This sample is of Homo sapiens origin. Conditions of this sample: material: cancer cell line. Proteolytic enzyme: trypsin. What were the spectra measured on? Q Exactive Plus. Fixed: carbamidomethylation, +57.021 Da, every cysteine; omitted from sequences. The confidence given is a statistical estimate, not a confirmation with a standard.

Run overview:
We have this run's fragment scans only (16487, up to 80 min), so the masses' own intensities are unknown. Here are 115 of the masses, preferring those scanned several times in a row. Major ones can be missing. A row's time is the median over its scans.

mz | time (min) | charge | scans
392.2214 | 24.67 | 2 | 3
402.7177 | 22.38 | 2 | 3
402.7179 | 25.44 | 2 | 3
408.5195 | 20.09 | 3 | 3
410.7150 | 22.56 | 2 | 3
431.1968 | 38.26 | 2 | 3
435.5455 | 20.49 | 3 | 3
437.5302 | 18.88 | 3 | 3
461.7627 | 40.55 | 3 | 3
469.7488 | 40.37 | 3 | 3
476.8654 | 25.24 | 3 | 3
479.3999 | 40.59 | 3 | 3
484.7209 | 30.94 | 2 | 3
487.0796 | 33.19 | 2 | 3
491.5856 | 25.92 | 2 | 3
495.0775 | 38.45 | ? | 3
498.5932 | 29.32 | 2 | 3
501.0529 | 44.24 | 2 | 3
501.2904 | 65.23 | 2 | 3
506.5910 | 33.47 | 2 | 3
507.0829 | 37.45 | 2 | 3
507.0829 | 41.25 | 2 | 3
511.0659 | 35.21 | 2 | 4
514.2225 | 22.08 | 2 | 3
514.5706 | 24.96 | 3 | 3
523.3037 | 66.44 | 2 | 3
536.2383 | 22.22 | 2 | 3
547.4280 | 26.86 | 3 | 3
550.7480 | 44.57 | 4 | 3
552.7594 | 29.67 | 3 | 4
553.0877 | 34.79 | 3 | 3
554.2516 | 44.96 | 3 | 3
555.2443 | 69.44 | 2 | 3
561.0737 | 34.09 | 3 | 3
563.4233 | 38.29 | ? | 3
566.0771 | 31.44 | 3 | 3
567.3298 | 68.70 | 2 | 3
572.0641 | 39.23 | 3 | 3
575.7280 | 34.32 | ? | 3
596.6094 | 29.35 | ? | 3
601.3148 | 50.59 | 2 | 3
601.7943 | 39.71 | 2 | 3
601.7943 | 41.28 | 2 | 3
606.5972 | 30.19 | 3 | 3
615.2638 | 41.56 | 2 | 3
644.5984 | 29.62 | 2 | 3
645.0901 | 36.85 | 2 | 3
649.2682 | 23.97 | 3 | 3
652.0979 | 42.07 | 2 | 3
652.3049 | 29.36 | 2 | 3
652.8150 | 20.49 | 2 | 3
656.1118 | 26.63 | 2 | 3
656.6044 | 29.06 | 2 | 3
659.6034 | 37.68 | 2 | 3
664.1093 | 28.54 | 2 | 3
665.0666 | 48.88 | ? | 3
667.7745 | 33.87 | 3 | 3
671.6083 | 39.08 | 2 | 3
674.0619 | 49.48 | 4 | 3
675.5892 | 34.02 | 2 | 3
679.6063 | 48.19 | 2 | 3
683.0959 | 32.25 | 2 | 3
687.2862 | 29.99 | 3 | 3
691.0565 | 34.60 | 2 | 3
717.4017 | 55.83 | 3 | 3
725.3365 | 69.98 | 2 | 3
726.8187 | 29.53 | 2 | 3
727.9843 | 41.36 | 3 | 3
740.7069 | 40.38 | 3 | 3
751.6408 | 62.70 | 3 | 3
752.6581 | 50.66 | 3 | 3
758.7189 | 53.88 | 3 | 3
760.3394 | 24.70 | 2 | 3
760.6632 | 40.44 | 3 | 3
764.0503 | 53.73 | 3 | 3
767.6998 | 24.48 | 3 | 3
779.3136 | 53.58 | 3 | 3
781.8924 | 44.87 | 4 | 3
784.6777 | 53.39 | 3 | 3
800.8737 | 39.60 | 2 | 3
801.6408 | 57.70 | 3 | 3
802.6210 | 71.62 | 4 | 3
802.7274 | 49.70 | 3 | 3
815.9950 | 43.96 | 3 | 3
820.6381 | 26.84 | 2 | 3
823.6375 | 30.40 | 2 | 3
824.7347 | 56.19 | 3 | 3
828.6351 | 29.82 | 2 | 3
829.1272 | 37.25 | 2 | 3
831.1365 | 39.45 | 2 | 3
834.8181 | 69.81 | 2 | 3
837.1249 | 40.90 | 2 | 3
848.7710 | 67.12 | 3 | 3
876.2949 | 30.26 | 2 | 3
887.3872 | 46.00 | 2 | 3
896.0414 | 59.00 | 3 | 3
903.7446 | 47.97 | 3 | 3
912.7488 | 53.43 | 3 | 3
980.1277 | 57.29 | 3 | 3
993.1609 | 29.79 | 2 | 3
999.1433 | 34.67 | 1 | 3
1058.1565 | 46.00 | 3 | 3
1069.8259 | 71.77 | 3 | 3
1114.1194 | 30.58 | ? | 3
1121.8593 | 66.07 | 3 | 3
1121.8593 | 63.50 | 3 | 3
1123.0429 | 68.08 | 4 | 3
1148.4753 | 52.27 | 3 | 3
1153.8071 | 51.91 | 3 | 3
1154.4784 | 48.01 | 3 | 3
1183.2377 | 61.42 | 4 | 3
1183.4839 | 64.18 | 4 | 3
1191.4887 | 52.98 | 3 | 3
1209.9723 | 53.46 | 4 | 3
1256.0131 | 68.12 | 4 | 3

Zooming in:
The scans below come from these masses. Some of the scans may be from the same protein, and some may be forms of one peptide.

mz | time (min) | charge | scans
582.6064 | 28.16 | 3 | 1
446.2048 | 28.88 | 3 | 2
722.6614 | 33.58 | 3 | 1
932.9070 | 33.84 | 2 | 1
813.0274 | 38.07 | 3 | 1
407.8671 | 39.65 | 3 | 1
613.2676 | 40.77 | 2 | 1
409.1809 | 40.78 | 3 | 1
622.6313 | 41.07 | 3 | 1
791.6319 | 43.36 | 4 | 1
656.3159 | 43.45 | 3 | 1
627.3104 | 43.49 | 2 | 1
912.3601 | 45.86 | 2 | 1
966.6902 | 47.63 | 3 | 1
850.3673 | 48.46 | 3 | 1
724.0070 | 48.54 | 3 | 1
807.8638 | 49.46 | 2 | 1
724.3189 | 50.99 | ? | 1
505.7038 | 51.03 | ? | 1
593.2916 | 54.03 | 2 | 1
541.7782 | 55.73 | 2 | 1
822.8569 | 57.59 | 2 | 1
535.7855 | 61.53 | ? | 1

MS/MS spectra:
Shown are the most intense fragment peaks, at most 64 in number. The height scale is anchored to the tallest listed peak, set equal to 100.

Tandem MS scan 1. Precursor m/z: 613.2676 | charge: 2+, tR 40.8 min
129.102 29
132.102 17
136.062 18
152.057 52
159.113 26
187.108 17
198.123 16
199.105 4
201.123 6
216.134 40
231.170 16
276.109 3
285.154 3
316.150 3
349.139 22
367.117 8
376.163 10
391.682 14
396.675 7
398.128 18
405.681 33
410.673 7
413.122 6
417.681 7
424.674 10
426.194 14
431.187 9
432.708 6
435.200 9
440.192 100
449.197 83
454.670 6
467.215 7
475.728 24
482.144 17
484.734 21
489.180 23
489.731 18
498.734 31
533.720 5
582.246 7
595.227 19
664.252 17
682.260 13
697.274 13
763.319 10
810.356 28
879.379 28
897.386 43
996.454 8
Matched peaks:
ion	m/z
y1	132.10
y2	231.17
b2	216.13
b6^2+	398.13
b7^2+	454.67
b2-18	198.12
b2-17	199.11
b3-98	285.15
b5-98	582.25
b6-98	697.27
b6-98^2+	349.14
b7-98	810.36
b7-98^2+	405.68
b8-98	897.39
b8-98^2+	449.20
b8-18^2+	489.18
b9-98	996.45
b9-98^2+	498.73
int. SV-28	159.11
int. SV	187.11
int. LS	201.12
int. DLS	316.15
int. CHD	413.12
Putative peptide: SKS[+79.9663]CHDLSVL (probable) or S[+79.9663]KSCHDLSVL (outside chance)
The site of the modification is ambiguous.
From: GTP-binding protein GEM (GEM, P55040) (or a close relative)

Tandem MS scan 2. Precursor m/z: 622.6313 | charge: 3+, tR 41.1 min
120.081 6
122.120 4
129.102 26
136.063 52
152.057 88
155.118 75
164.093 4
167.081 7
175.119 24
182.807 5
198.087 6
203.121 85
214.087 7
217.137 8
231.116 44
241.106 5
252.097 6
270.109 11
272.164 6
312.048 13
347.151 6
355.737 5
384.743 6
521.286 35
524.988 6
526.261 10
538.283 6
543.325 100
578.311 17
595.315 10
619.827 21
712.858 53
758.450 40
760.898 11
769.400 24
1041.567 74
Matched peaks:
ion	m/z
y1	175.12
y5	543.33
y5^2+	272.16
y7	758.45
y10	1041.57
y10^2+	521.29
y11^2+	578.31
b2	231.12
y12-98^2+	619.83
y14-98^2+	712.86
y15-98^2+	769.40
a2	203.12
Putative peptide: VMLGET[+79.9663]NPADSKPGTIR (secure)
From: Nucleoside diphosphate kinase B (NME2, P22392) (or a close relative)

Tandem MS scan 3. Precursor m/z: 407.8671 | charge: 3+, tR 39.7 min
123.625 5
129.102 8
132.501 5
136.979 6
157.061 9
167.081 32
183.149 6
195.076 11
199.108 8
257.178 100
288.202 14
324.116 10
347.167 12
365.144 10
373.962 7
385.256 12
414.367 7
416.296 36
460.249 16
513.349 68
Matched peaks: -
Putative peptide: no reliable match

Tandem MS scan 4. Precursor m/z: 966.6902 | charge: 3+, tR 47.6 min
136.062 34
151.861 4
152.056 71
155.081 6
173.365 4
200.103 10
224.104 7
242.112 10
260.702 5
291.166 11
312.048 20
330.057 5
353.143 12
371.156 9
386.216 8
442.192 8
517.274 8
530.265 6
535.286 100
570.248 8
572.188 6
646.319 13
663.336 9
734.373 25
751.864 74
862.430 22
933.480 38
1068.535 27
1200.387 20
Matched peaks:
ion	m/z
y3	291.17
y5	535.29
y6	663.34
y7	734.37
y8	862.43
y9	933.48
y15^2+	751.86
y5-18	517.27
y6-17	646.32
b6-98	572.19
int. PG	155.08
int. AQ	200.10
int. PGS-18	224.10
int. PGS	242.11
int. EPGS	371.16
int. PGSEA	442.19
int. PGSEAQ	570.25
Putative peptide: SGDS[+79.9663]DQT[+79.9663]DEDGEPGSEAQAQAQPFGSK (outside chance) or S[+79.9663]GDSDQT[+79.9663]DEDGEPGSEAQAQAQPFGSK (outside chance) or S[+79.9663]GDS[+79.9663]DQTDEDGEPGSEAQAQAQPFGSK (outside chance)
The site of the modification is ambiguous.
From: Melanophilin (MLPH, Q9BV36)

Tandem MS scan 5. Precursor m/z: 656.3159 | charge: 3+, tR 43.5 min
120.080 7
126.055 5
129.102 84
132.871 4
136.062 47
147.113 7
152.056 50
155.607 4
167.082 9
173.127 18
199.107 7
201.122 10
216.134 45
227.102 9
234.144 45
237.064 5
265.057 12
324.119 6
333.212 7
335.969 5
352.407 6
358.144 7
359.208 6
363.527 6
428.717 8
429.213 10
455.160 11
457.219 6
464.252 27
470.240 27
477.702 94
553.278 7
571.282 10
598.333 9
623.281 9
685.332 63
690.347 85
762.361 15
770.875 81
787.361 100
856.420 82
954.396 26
Matched peaks:
ion	m/z
y1	147.11
y2	234.14
y3	333.21
y4	464.25
y6	690.35
y8	954.40
y8^2+	477.70
b2	201.12
y1-18	129.10
y2-18	216.13
y8-98	856.42
y8-98^2+	428.72
y14-98^2+	770.88
a2	173.13
int. PE-28	199.11
int. PE	227.10
int. PS[+79.9663]-28	237.06
int. PS[+79.9663]	265.06
int. PEM	358.14
int. PPFQ	470.24
int. PPFQT	571.28
int. PPFQTN	685.33
imm F	120.08
Putative peptide: LSKPPFQTNPS[+79.9663]PEMVSK (secure)
From: AT-rich interactive domain-containing protein 4B (ARID4B, Q4LE39)

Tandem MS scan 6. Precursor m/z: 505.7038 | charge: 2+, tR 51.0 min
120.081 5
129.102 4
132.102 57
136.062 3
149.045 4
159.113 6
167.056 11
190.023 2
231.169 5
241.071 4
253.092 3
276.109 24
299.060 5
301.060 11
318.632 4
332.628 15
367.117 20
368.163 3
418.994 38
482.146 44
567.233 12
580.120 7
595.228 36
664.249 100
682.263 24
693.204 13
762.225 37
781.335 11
Matched peaks:
ion	m/z
y1	132.10
y2	231.17
b4	580.12
b5	693.20
b3-98	367.12
b4-98	482.15
b5-98	595.23
b6-98	682.26
b6-18	762.23
b7-98	781.34
int. HD	253.09
Putative peptide: S[+79.9663]CHDLSVL (secure)
From: GTP-binding protein GEM (GEM, P55040) (or a close relative)

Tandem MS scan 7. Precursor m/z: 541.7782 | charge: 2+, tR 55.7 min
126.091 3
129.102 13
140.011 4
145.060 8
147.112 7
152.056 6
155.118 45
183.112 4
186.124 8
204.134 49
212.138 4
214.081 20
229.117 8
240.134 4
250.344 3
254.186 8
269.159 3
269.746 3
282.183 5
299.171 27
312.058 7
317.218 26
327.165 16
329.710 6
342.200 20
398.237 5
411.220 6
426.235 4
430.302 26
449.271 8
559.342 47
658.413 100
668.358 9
Matched peaks:
ion	m/z
y1	147.11
y2	204.13
y3	317.22
y4	430.30
y6	658.41
y6^2+	329.71
b2	145.06
y1-18	129.10
y2-18	186.12
y9-98^2+	449.27
b3-18	240.13
b4-98	327.17
b7-98	668.36
int. DI	229.12
int. DII	342.20
Putative peptide: SGLS[+79.9663]DIILGK (uncertain) or SGS[+79.9663]LDIILGK (outside chance) or S[+79.9663]GLSDIILGK (outside chance)
From: Epidermal growth factor receptor substrate 15-like 1 (EPS15L1, Q9UBC2), if the peptide is right

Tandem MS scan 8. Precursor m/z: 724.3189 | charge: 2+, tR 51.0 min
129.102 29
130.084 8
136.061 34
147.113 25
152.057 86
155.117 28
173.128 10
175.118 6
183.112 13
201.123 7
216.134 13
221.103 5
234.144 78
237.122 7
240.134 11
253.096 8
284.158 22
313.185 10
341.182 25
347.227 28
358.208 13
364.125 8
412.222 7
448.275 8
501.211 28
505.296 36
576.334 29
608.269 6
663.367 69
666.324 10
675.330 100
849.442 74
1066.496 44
Matched peaks:
ion	m/z
y1	147.11
y2	234.14
y3	347.23
y4	448.28
y5	505.30
y6	576.33
y7	663.37
y8	849.44
y10	1066.50
y1-18	129.10
y1-17	130.08
y2-18	216.13
b2-98	183.11
b3-98	284.16
b3-18	364.13
b4-98	341.18
b5-98	501.21
a2	253.10
precursor-98^2+	675.33
int. IS-28	173.13
int. IS	201.12
Putative peptide: S[+79.9663]LTGCWSAGTISK (probable) or SLT[+79.9663]GCWSAGTISK (outside chance)
The site of the modification is ambiguous.
From: Keratin, type II cytoskeletal 80 (KRT80, Q6KB66) (or a close relative), a common contaminant

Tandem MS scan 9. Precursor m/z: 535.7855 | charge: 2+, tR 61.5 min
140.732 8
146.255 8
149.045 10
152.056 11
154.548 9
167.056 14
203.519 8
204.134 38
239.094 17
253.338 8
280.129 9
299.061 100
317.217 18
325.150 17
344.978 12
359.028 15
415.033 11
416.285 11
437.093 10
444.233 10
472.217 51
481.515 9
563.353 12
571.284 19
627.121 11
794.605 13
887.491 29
Matched peaks:
ion	m/z
y2	204.13
y3	317.22
y4	416.29
y5	563.35
Putative peptide: LS[+79.9663]NIFVIGK (secure)
From: Small ribosomal subunit protein eS4, X isoform (RPS4X, P62701)

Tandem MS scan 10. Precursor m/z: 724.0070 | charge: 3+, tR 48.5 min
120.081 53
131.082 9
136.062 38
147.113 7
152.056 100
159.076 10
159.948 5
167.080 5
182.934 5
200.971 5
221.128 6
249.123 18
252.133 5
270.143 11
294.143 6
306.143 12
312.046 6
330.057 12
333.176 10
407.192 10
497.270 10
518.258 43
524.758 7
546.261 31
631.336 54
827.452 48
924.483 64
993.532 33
Matched peaks:
ion	m/z
y1	147.11
y3	333.18
y5	518.26
y6	631.34
y8	827.45
y10^2+	546.26
b2	159.08
b3	306.14
b4	407.19
y10-98	993.53
y10-98^2+	497.27
a2	131.08
int. FT-28	221.13
int. FT	249.12
int. TPA-18	252.13
int. TPA	270.14
imm F	120.08
Putative peptide: SAFTPATATGSSPS[+79.9663]PVLGQGEK (probable)
From: Intersectin-1 (ITSN1, Q15811)

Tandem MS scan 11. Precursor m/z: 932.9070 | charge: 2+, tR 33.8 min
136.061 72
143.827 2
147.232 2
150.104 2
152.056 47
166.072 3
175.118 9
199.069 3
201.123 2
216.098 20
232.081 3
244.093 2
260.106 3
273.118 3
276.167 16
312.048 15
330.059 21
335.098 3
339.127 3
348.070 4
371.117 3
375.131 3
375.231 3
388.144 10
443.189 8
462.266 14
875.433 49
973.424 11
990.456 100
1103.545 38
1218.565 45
Matched peaks: -
Putative peptide: no reliable match

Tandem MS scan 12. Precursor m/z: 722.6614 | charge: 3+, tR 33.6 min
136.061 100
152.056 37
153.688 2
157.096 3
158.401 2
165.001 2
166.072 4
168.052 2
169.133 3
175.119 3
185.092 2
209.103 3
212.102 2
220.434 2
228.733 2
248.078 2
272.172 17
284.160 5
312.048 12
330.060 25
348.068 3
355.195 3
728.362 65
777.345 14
Matched peaks:
ion	m/z
y1	175.12
y2	272.17
y16^2+	777.35
b2	185.09
b3	284.16
b4	355.20
y16-98^2+	728.36
a2	157.10
int. PGG	212.10
Putative peptide: SPVAEEPGGGGSSSSEAKLS[+79.9663]PR (uncertain) or SPVAEEPGGGGSSSS[+79.9663]EAKLSPR (outside chance) or SPVAEEPGGGGSSS[+79.9663]SEAKLSPR (outside chance) or SPVAEEPGGGGSS[+79.9663]SSEAKLSPR (outside chance)
The site of the modification is ambiguous.
From: SH3 domain-binding protein 5-like (SH3BP5L, Q7L8J4)

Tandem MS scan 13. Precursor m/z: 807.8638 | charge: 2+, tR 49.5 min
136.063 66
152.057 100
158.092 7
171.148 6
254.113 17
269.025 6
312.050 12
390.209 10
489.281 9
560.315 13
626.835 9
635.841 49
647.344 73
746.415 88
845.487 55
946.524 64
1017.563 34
Matched peaks:
ion	m/z
y3	390.21
y4	489.28
y5	560.32
y6	647.34
y7	746.42
y8	845.49
y9	946.52
y10	1017.56
y1-17	158.09
y13-98^2+	635.84
Putative peptide: MDS[+79.9663]PSATVVSAVQSR (favoured) or MDSPS[+79.9663]ATVVSAVQSR (outside chance)
The site of the modification is ambiguous.
From: Keratin, type II cytoskeletal 80 (KRT80, Q6KB66) (or a close relative), a common contaminant

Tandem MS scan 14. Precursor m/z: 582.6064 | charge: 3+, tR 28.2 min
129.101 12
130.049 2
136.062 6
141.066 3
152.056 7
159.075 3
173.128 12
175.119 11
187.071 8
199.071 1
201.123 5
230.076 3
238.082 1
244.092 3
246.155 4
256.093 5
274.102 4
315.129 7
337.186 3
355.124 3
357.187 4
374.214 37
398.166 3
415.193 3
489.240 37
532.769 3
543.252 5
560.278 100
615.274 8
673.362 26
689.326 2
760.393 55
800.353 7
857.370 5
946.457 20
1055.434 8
Matched peaks: -
Putative peptide: no confident match

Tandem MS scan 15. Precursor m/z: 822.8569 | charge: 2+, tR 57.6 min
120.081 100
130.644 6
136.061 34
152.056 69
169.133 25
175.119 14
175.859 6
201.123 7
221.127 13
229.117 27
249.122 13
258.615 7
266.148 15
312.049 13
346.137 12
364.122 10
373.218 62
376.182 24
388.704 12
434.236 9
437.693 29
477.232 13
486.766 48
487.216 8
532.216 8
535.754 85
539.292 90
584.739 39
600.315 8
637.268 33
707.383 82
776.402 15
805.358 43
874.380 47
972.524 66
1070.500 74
Matched peaks:
ion	m/z
y1	175.12
y3	373.22
y5	637.27
y7	805.36
y10^2+	584.74
b2	229.12
b3	376.18
b4	477.23
y5-98	539.29
y7-98	707.38
y8-98	874.38
y8-98^2+	437.69
y10-98	1070.50
y10-98^2+	535.75
a2	201.12
int. FT-28	221.13
int. FT	249.12
int. PAP	266.15
int. PVS[+79.9663]	364.12
int. PVS[+79.9663]PA	532.22
imm F	120.08
Putative peptide: IDFTPVS[+79.9663]PAPS[+79.9663]PTR (secure)
From: PABIR family member 2 (PABIR2, Q7Z309)

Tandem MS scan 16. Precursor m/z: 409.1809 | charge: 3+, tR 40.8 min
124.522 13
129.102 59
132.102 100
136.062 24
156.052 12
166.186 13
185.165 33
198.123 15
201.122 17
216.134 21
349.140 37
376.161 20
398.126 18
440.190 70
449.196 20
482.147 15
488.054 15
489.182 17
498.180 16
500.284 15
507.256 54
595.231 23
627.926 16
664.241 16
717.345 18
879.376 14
The same neutral mass as scan 1, at another charge and at about the same time. The peaks in common include that scan's b2, b6^2+ and y1.
Matched peaks:
ion	m/z
y1	132.10
b2	216.13
b6^2+	398.13
b8^2+	498.18
b2-18	198.12
b6-98^2+	349.14
b8-98^2+	449.20
b8-18^2+	489.18
Putative peptide: SKS[+79.9663]CHDLSVL (uncertain) or S[+79.9663]KSCHDLSVL (outside chance)
The site of the modification is ambiguous.
From: GTP-binding protein GEM (GEM, P55040) (or a close relative)

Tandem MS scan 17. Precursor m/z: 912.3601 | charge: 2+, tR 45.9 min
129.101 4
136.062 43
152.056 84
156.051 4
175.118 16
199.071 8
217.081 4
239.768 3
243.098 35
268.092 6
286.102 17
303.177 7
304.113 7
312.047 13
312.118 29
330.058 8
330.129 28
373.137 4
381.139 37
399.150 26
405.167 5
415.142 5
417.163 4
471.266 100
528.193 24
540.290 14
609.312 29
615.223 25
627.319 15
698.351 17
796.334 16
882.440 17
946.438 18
Matched peaks:
ion	m/z
y1	175.12
y2	303.18
y4	471.27
y7	796.33
b2	243.10
b3	330.13
b4	417.16
y5-98	540.29
y6-98	627.32
y7-98	698.35
y9-98	946.44
b3-18	312.12
b4-18	399.15
b5-18	528.19
b6-18	615.22
int. ES-18	199.07
int. ES	217.08
int. ESS-18	286.10
int. ESS	304.11
Putative peptide: [+42.0106]-AESSESFTM[+15.9949]ASS[+79.9663]PAQR (secure)
From: DNA replication licensing factor MCM2 (MCM2, P49736)

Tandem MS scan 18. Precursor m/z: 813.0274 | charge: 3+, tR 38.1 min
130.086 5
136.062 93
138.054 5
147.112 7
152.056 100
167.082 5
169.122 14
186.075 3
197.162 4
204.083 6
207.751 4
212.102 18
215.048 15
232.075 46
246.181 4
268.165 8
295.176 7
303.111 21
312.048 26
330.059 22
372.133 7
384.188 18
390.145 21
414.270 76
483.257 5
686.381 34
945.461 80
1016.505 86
Matched peaks:
ion	m/z
y1	147.11
y2	246.18
y4	414.27
y7	686.38
y10	945.46
y11	1016.51
b2	232.08
b3	303.11
b4	390.15
y1-17	130.09
b4-18	372.13
a2	204.08
int. PVA	268.17
int. PSAQ	384.19
int. PSAQV	483.26
Putative peptide: ACASPSAQVEGS[+79.9663]PVAGSDGSQPAVK (favoured) or ACASPS[+79.9663]AQVEGSPVAGSDGSQPAVK (outside chance)
The site of the modification is ambiguous.
From: Leucine-rich repeat and WD repeat-containing protein 1 (LRWD1, Q9UFC0)

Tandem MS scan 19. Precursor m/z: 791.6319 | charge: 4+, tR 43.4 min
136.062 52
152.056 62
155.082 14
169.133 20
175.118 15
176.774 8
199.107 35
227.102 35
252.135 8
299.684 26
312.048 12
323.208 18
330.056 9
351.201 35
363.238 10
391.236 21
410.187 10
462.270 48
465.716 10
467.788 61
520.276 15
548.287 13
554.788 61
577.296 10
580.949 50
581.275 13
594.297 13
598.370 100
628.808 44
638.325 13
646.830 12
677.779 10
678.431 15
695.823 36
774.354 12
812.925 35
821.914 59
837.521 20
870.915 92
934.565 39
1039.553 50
Matched peaks:
ion	m/z
y1	175.12
y5	598.37
y5^2+	299.68
y9	1039.55
y9^2+	520.28
y12^2+	695.82
y16^2+	870.92
y16^3+	580.95
y10-98^2+	554.79
y12-98^2+	646.83
int. PGP	252.14
int. PGPV	351.20
int. PPPV	391.24
int. PPPVA	462.27
int. PEPGPV	577.30
Putative peptide: YGGSVGSQPPPVAPEPGPVPSS[+79.9663]PSQEPPTKR (uncertain)
From: UBX domain-containing protein 1 (UBXN1, Q04323), if the peptide is right

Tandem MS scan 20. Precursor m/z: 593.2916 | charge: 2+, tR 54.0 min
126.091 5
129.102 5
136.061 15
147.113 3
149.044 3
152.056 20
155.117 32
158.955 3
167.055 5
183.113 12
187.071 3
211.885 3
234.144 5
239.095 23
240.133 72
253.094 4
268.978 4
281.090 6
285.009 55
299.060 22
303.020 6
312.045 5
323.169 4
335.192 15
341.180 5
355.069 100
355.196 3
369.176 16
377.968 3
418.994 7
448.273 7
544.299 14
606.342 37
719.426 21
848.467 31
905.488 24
Matched peaks:
ion	m/z
y1	147.11
y2	234.14
y3	335.19
y4	448.27
y6	606.34
y7	719.43
y8	848.47
y9	905.49
b2	281.09
y1-18	129.10
b2-98	183.11
b3-98	240.13
b4-98	369.18
a2	253.09
precursor-98^2+	544.30
int. GE	187.07
Putative peptide: S[+79.9663]LGEISALTSK (secure)
From: Vinculin (VCL, P18206)

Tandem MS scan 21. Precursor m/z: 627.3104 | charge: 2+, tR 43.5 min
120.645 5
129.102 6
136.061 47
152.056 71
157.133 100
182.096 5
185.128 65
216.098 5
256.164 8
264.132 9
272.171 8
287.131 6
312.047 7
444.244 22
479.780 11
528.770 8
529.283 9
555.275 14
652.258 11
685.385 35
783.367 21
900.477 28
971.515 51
Matched peaks:
ion	m/z
y6	783.37
b2	185.13
b3	256.16
y1-18	129.10
y4-98	444.24
y5-18	652.26
y6-98	685.39
y8-98	900.48
y9-98	971.52
a2	157.13
int. SQ	216.10
Putative peptide: ALASQLQDS[+79.9663]LK (probable)
From: Vinculin (VCL, P18206)

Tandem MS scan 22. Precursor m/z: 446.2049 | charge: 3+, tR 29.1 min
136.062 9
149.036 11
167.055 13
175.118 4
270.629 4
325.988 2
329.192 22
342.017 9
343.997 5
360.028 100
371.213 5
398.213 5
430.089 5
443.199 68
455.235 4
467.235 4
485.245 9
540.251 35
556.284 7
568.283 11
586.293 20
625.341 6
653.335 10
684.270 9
Matched peaks:
ion	m/z
y1	175.12
y3	329.19
y6	684.27
b4	443.20
b5	540.25
b5^2+	270.63
b6	653.34
y4-98	398.21
y5-98	485.25
y6-98	586.29
a6	625.34
Putative peptide: RGNDPLTSS[+79.9663]PGR (probable) or RGNDPLTS[+79.9663]SPGR (outside chance)
The site of the modification is ambiguous.
From: DNA replication licensing factor MCM2 (MCM2, P49736)

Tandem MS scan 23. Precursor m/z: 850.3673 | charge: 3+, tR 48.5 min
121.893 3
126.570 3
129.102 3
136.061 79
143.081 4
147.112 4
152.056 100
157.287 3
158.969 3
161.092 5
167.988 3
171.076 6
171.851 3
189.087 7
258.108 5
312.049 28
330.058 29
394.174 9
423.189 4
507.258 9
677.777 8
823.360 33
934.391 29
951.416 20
Matched peaks:
ion	m/z
y1	147.11
y3	394.17
y4	507.26
y7	823.36
y8	951.42
b2	189.09
b12^2+	677.78
y1-18	129.10
y8-17	934.39
b2-18	171.08
b3-18	258.11
a2	161.09
Putative peptide: STSTQKDS[+79.9663]PLNDMIQSNDLCSK (favoured) or STS[+79.9663]TQKDSPLNDMIQSNDLCSK (outside chance)
The site of the modification is ambiguous.
From: Dystonin (DST, Q03001), if the peptide is right

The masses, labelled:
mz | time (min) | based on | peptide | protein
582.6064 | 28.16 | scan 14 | unassigned | -
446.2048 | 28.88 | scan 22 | RGNDPLTSS[+79.9663]PGR (site uncertain) | MCM2
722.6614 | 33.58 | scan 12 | SPVAEEPGGGGSSSSEAKLS[+79.9663]PR (site uncertain) | SH3BP5L
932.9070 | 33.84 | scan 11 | unassigned | -
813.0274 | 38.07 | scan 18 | ACASPSAQVEGS[+79.9663]PVAGSDGSQPAVK (site uncertain) | LRWD1
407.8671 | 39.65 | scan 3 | unassigned | -
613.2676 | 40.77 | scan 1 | SKS[+79.9663]CHDLSVL (site uncertain) | GEM (or a close relative)
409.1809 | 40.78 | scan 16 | SKS[+79.9663]CHDLSVL (site uncertain) | GEM (or a close relative)
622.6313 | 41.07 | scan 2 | VMLGET[+79.9663]NPADSKPGTIR | NME2 (or a close relative)
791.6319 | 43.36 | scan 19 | YGGSVGSQPPPVAPEPGPVPSS[+79.9663]PSQEPPTKR (uncertain) | UBXN1, if the peptide is right
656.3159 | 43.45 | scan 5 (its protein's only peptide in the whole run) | LSKPPFQTNPS[+79.9663]PEMVSK | ARID4B (rests on one peptide)
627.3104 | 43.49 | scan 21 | ALASQLQDS[+79.9663]LK | VCL
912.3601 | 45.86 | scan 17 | [+42.0106]-AESSESFTM[+15.9949]ASS[+79.9663]PAQR | MCM2
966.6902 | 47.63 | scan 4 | SGDS[+79.9663]DQT[+79.9663]DEDGEPGSEAQAQAQPFGSK (site uncertain) | MLPH
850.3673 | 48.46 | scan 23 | STSTQKDS[+79.9663]PLNDMIQSNDLCSK (uncertain) | DST, if the peptide is right
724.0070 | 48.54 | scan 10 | SAFTPATATGSSPS[+79.9663]PVLGQGEK | ITSN1
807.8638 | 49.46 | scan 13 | MDS[+79.9663]PSATVVSAVQSR (site uncertain) | KRT80 (or a close relative), a contaminant
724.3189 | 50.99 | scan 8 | S[+79.9663]LTGCWSAGTISK (site uncertain) | KRT80 (or a close relative), a contaminant
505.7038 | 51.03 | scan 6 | S[+79.9663]CHDLSVL | GEM (or a close relative)
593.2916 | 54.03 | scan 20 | S[+79.9663]LGEISALTSK | VCL
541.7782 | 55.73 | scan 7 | SGLS[+79.9663]DIILGK (uncertain) | EPS15L1, if the peptide is right
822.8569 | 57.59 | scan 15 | IDFTPVS[+79.9663]PAPS[+79.9663]PTR | PABIR2
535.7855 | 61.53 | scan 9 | LS[+79.9663]NIFVIGK | RPS4X

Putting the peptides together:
- Scans 1, 6 and 16: 2 peptides of GTP-binding protein GEM (GEM, P55040). These scans cover residues 287-296 of its 296 residues. Each could also come from a close relative.
- Scans 8 and 13: 2 peptides of Keratin, type II cytoskeletal 80 (KRT80, Q6KB66), a common contaminant. These scans cover residues 45-57 and 394-408 of its 452 residues.
- Scans 17 and 22: 2 peptides of DNA replication licensing factor MCM2 (MCM2, P49736). These scans cover residues 2-17 and 19-30 of its 904 residues.
- Scans 20 and 21: 2 peptides of Vinculin (VCL, P18206). These scans cover residues 434-444 and 571-581 of its 1134 residues.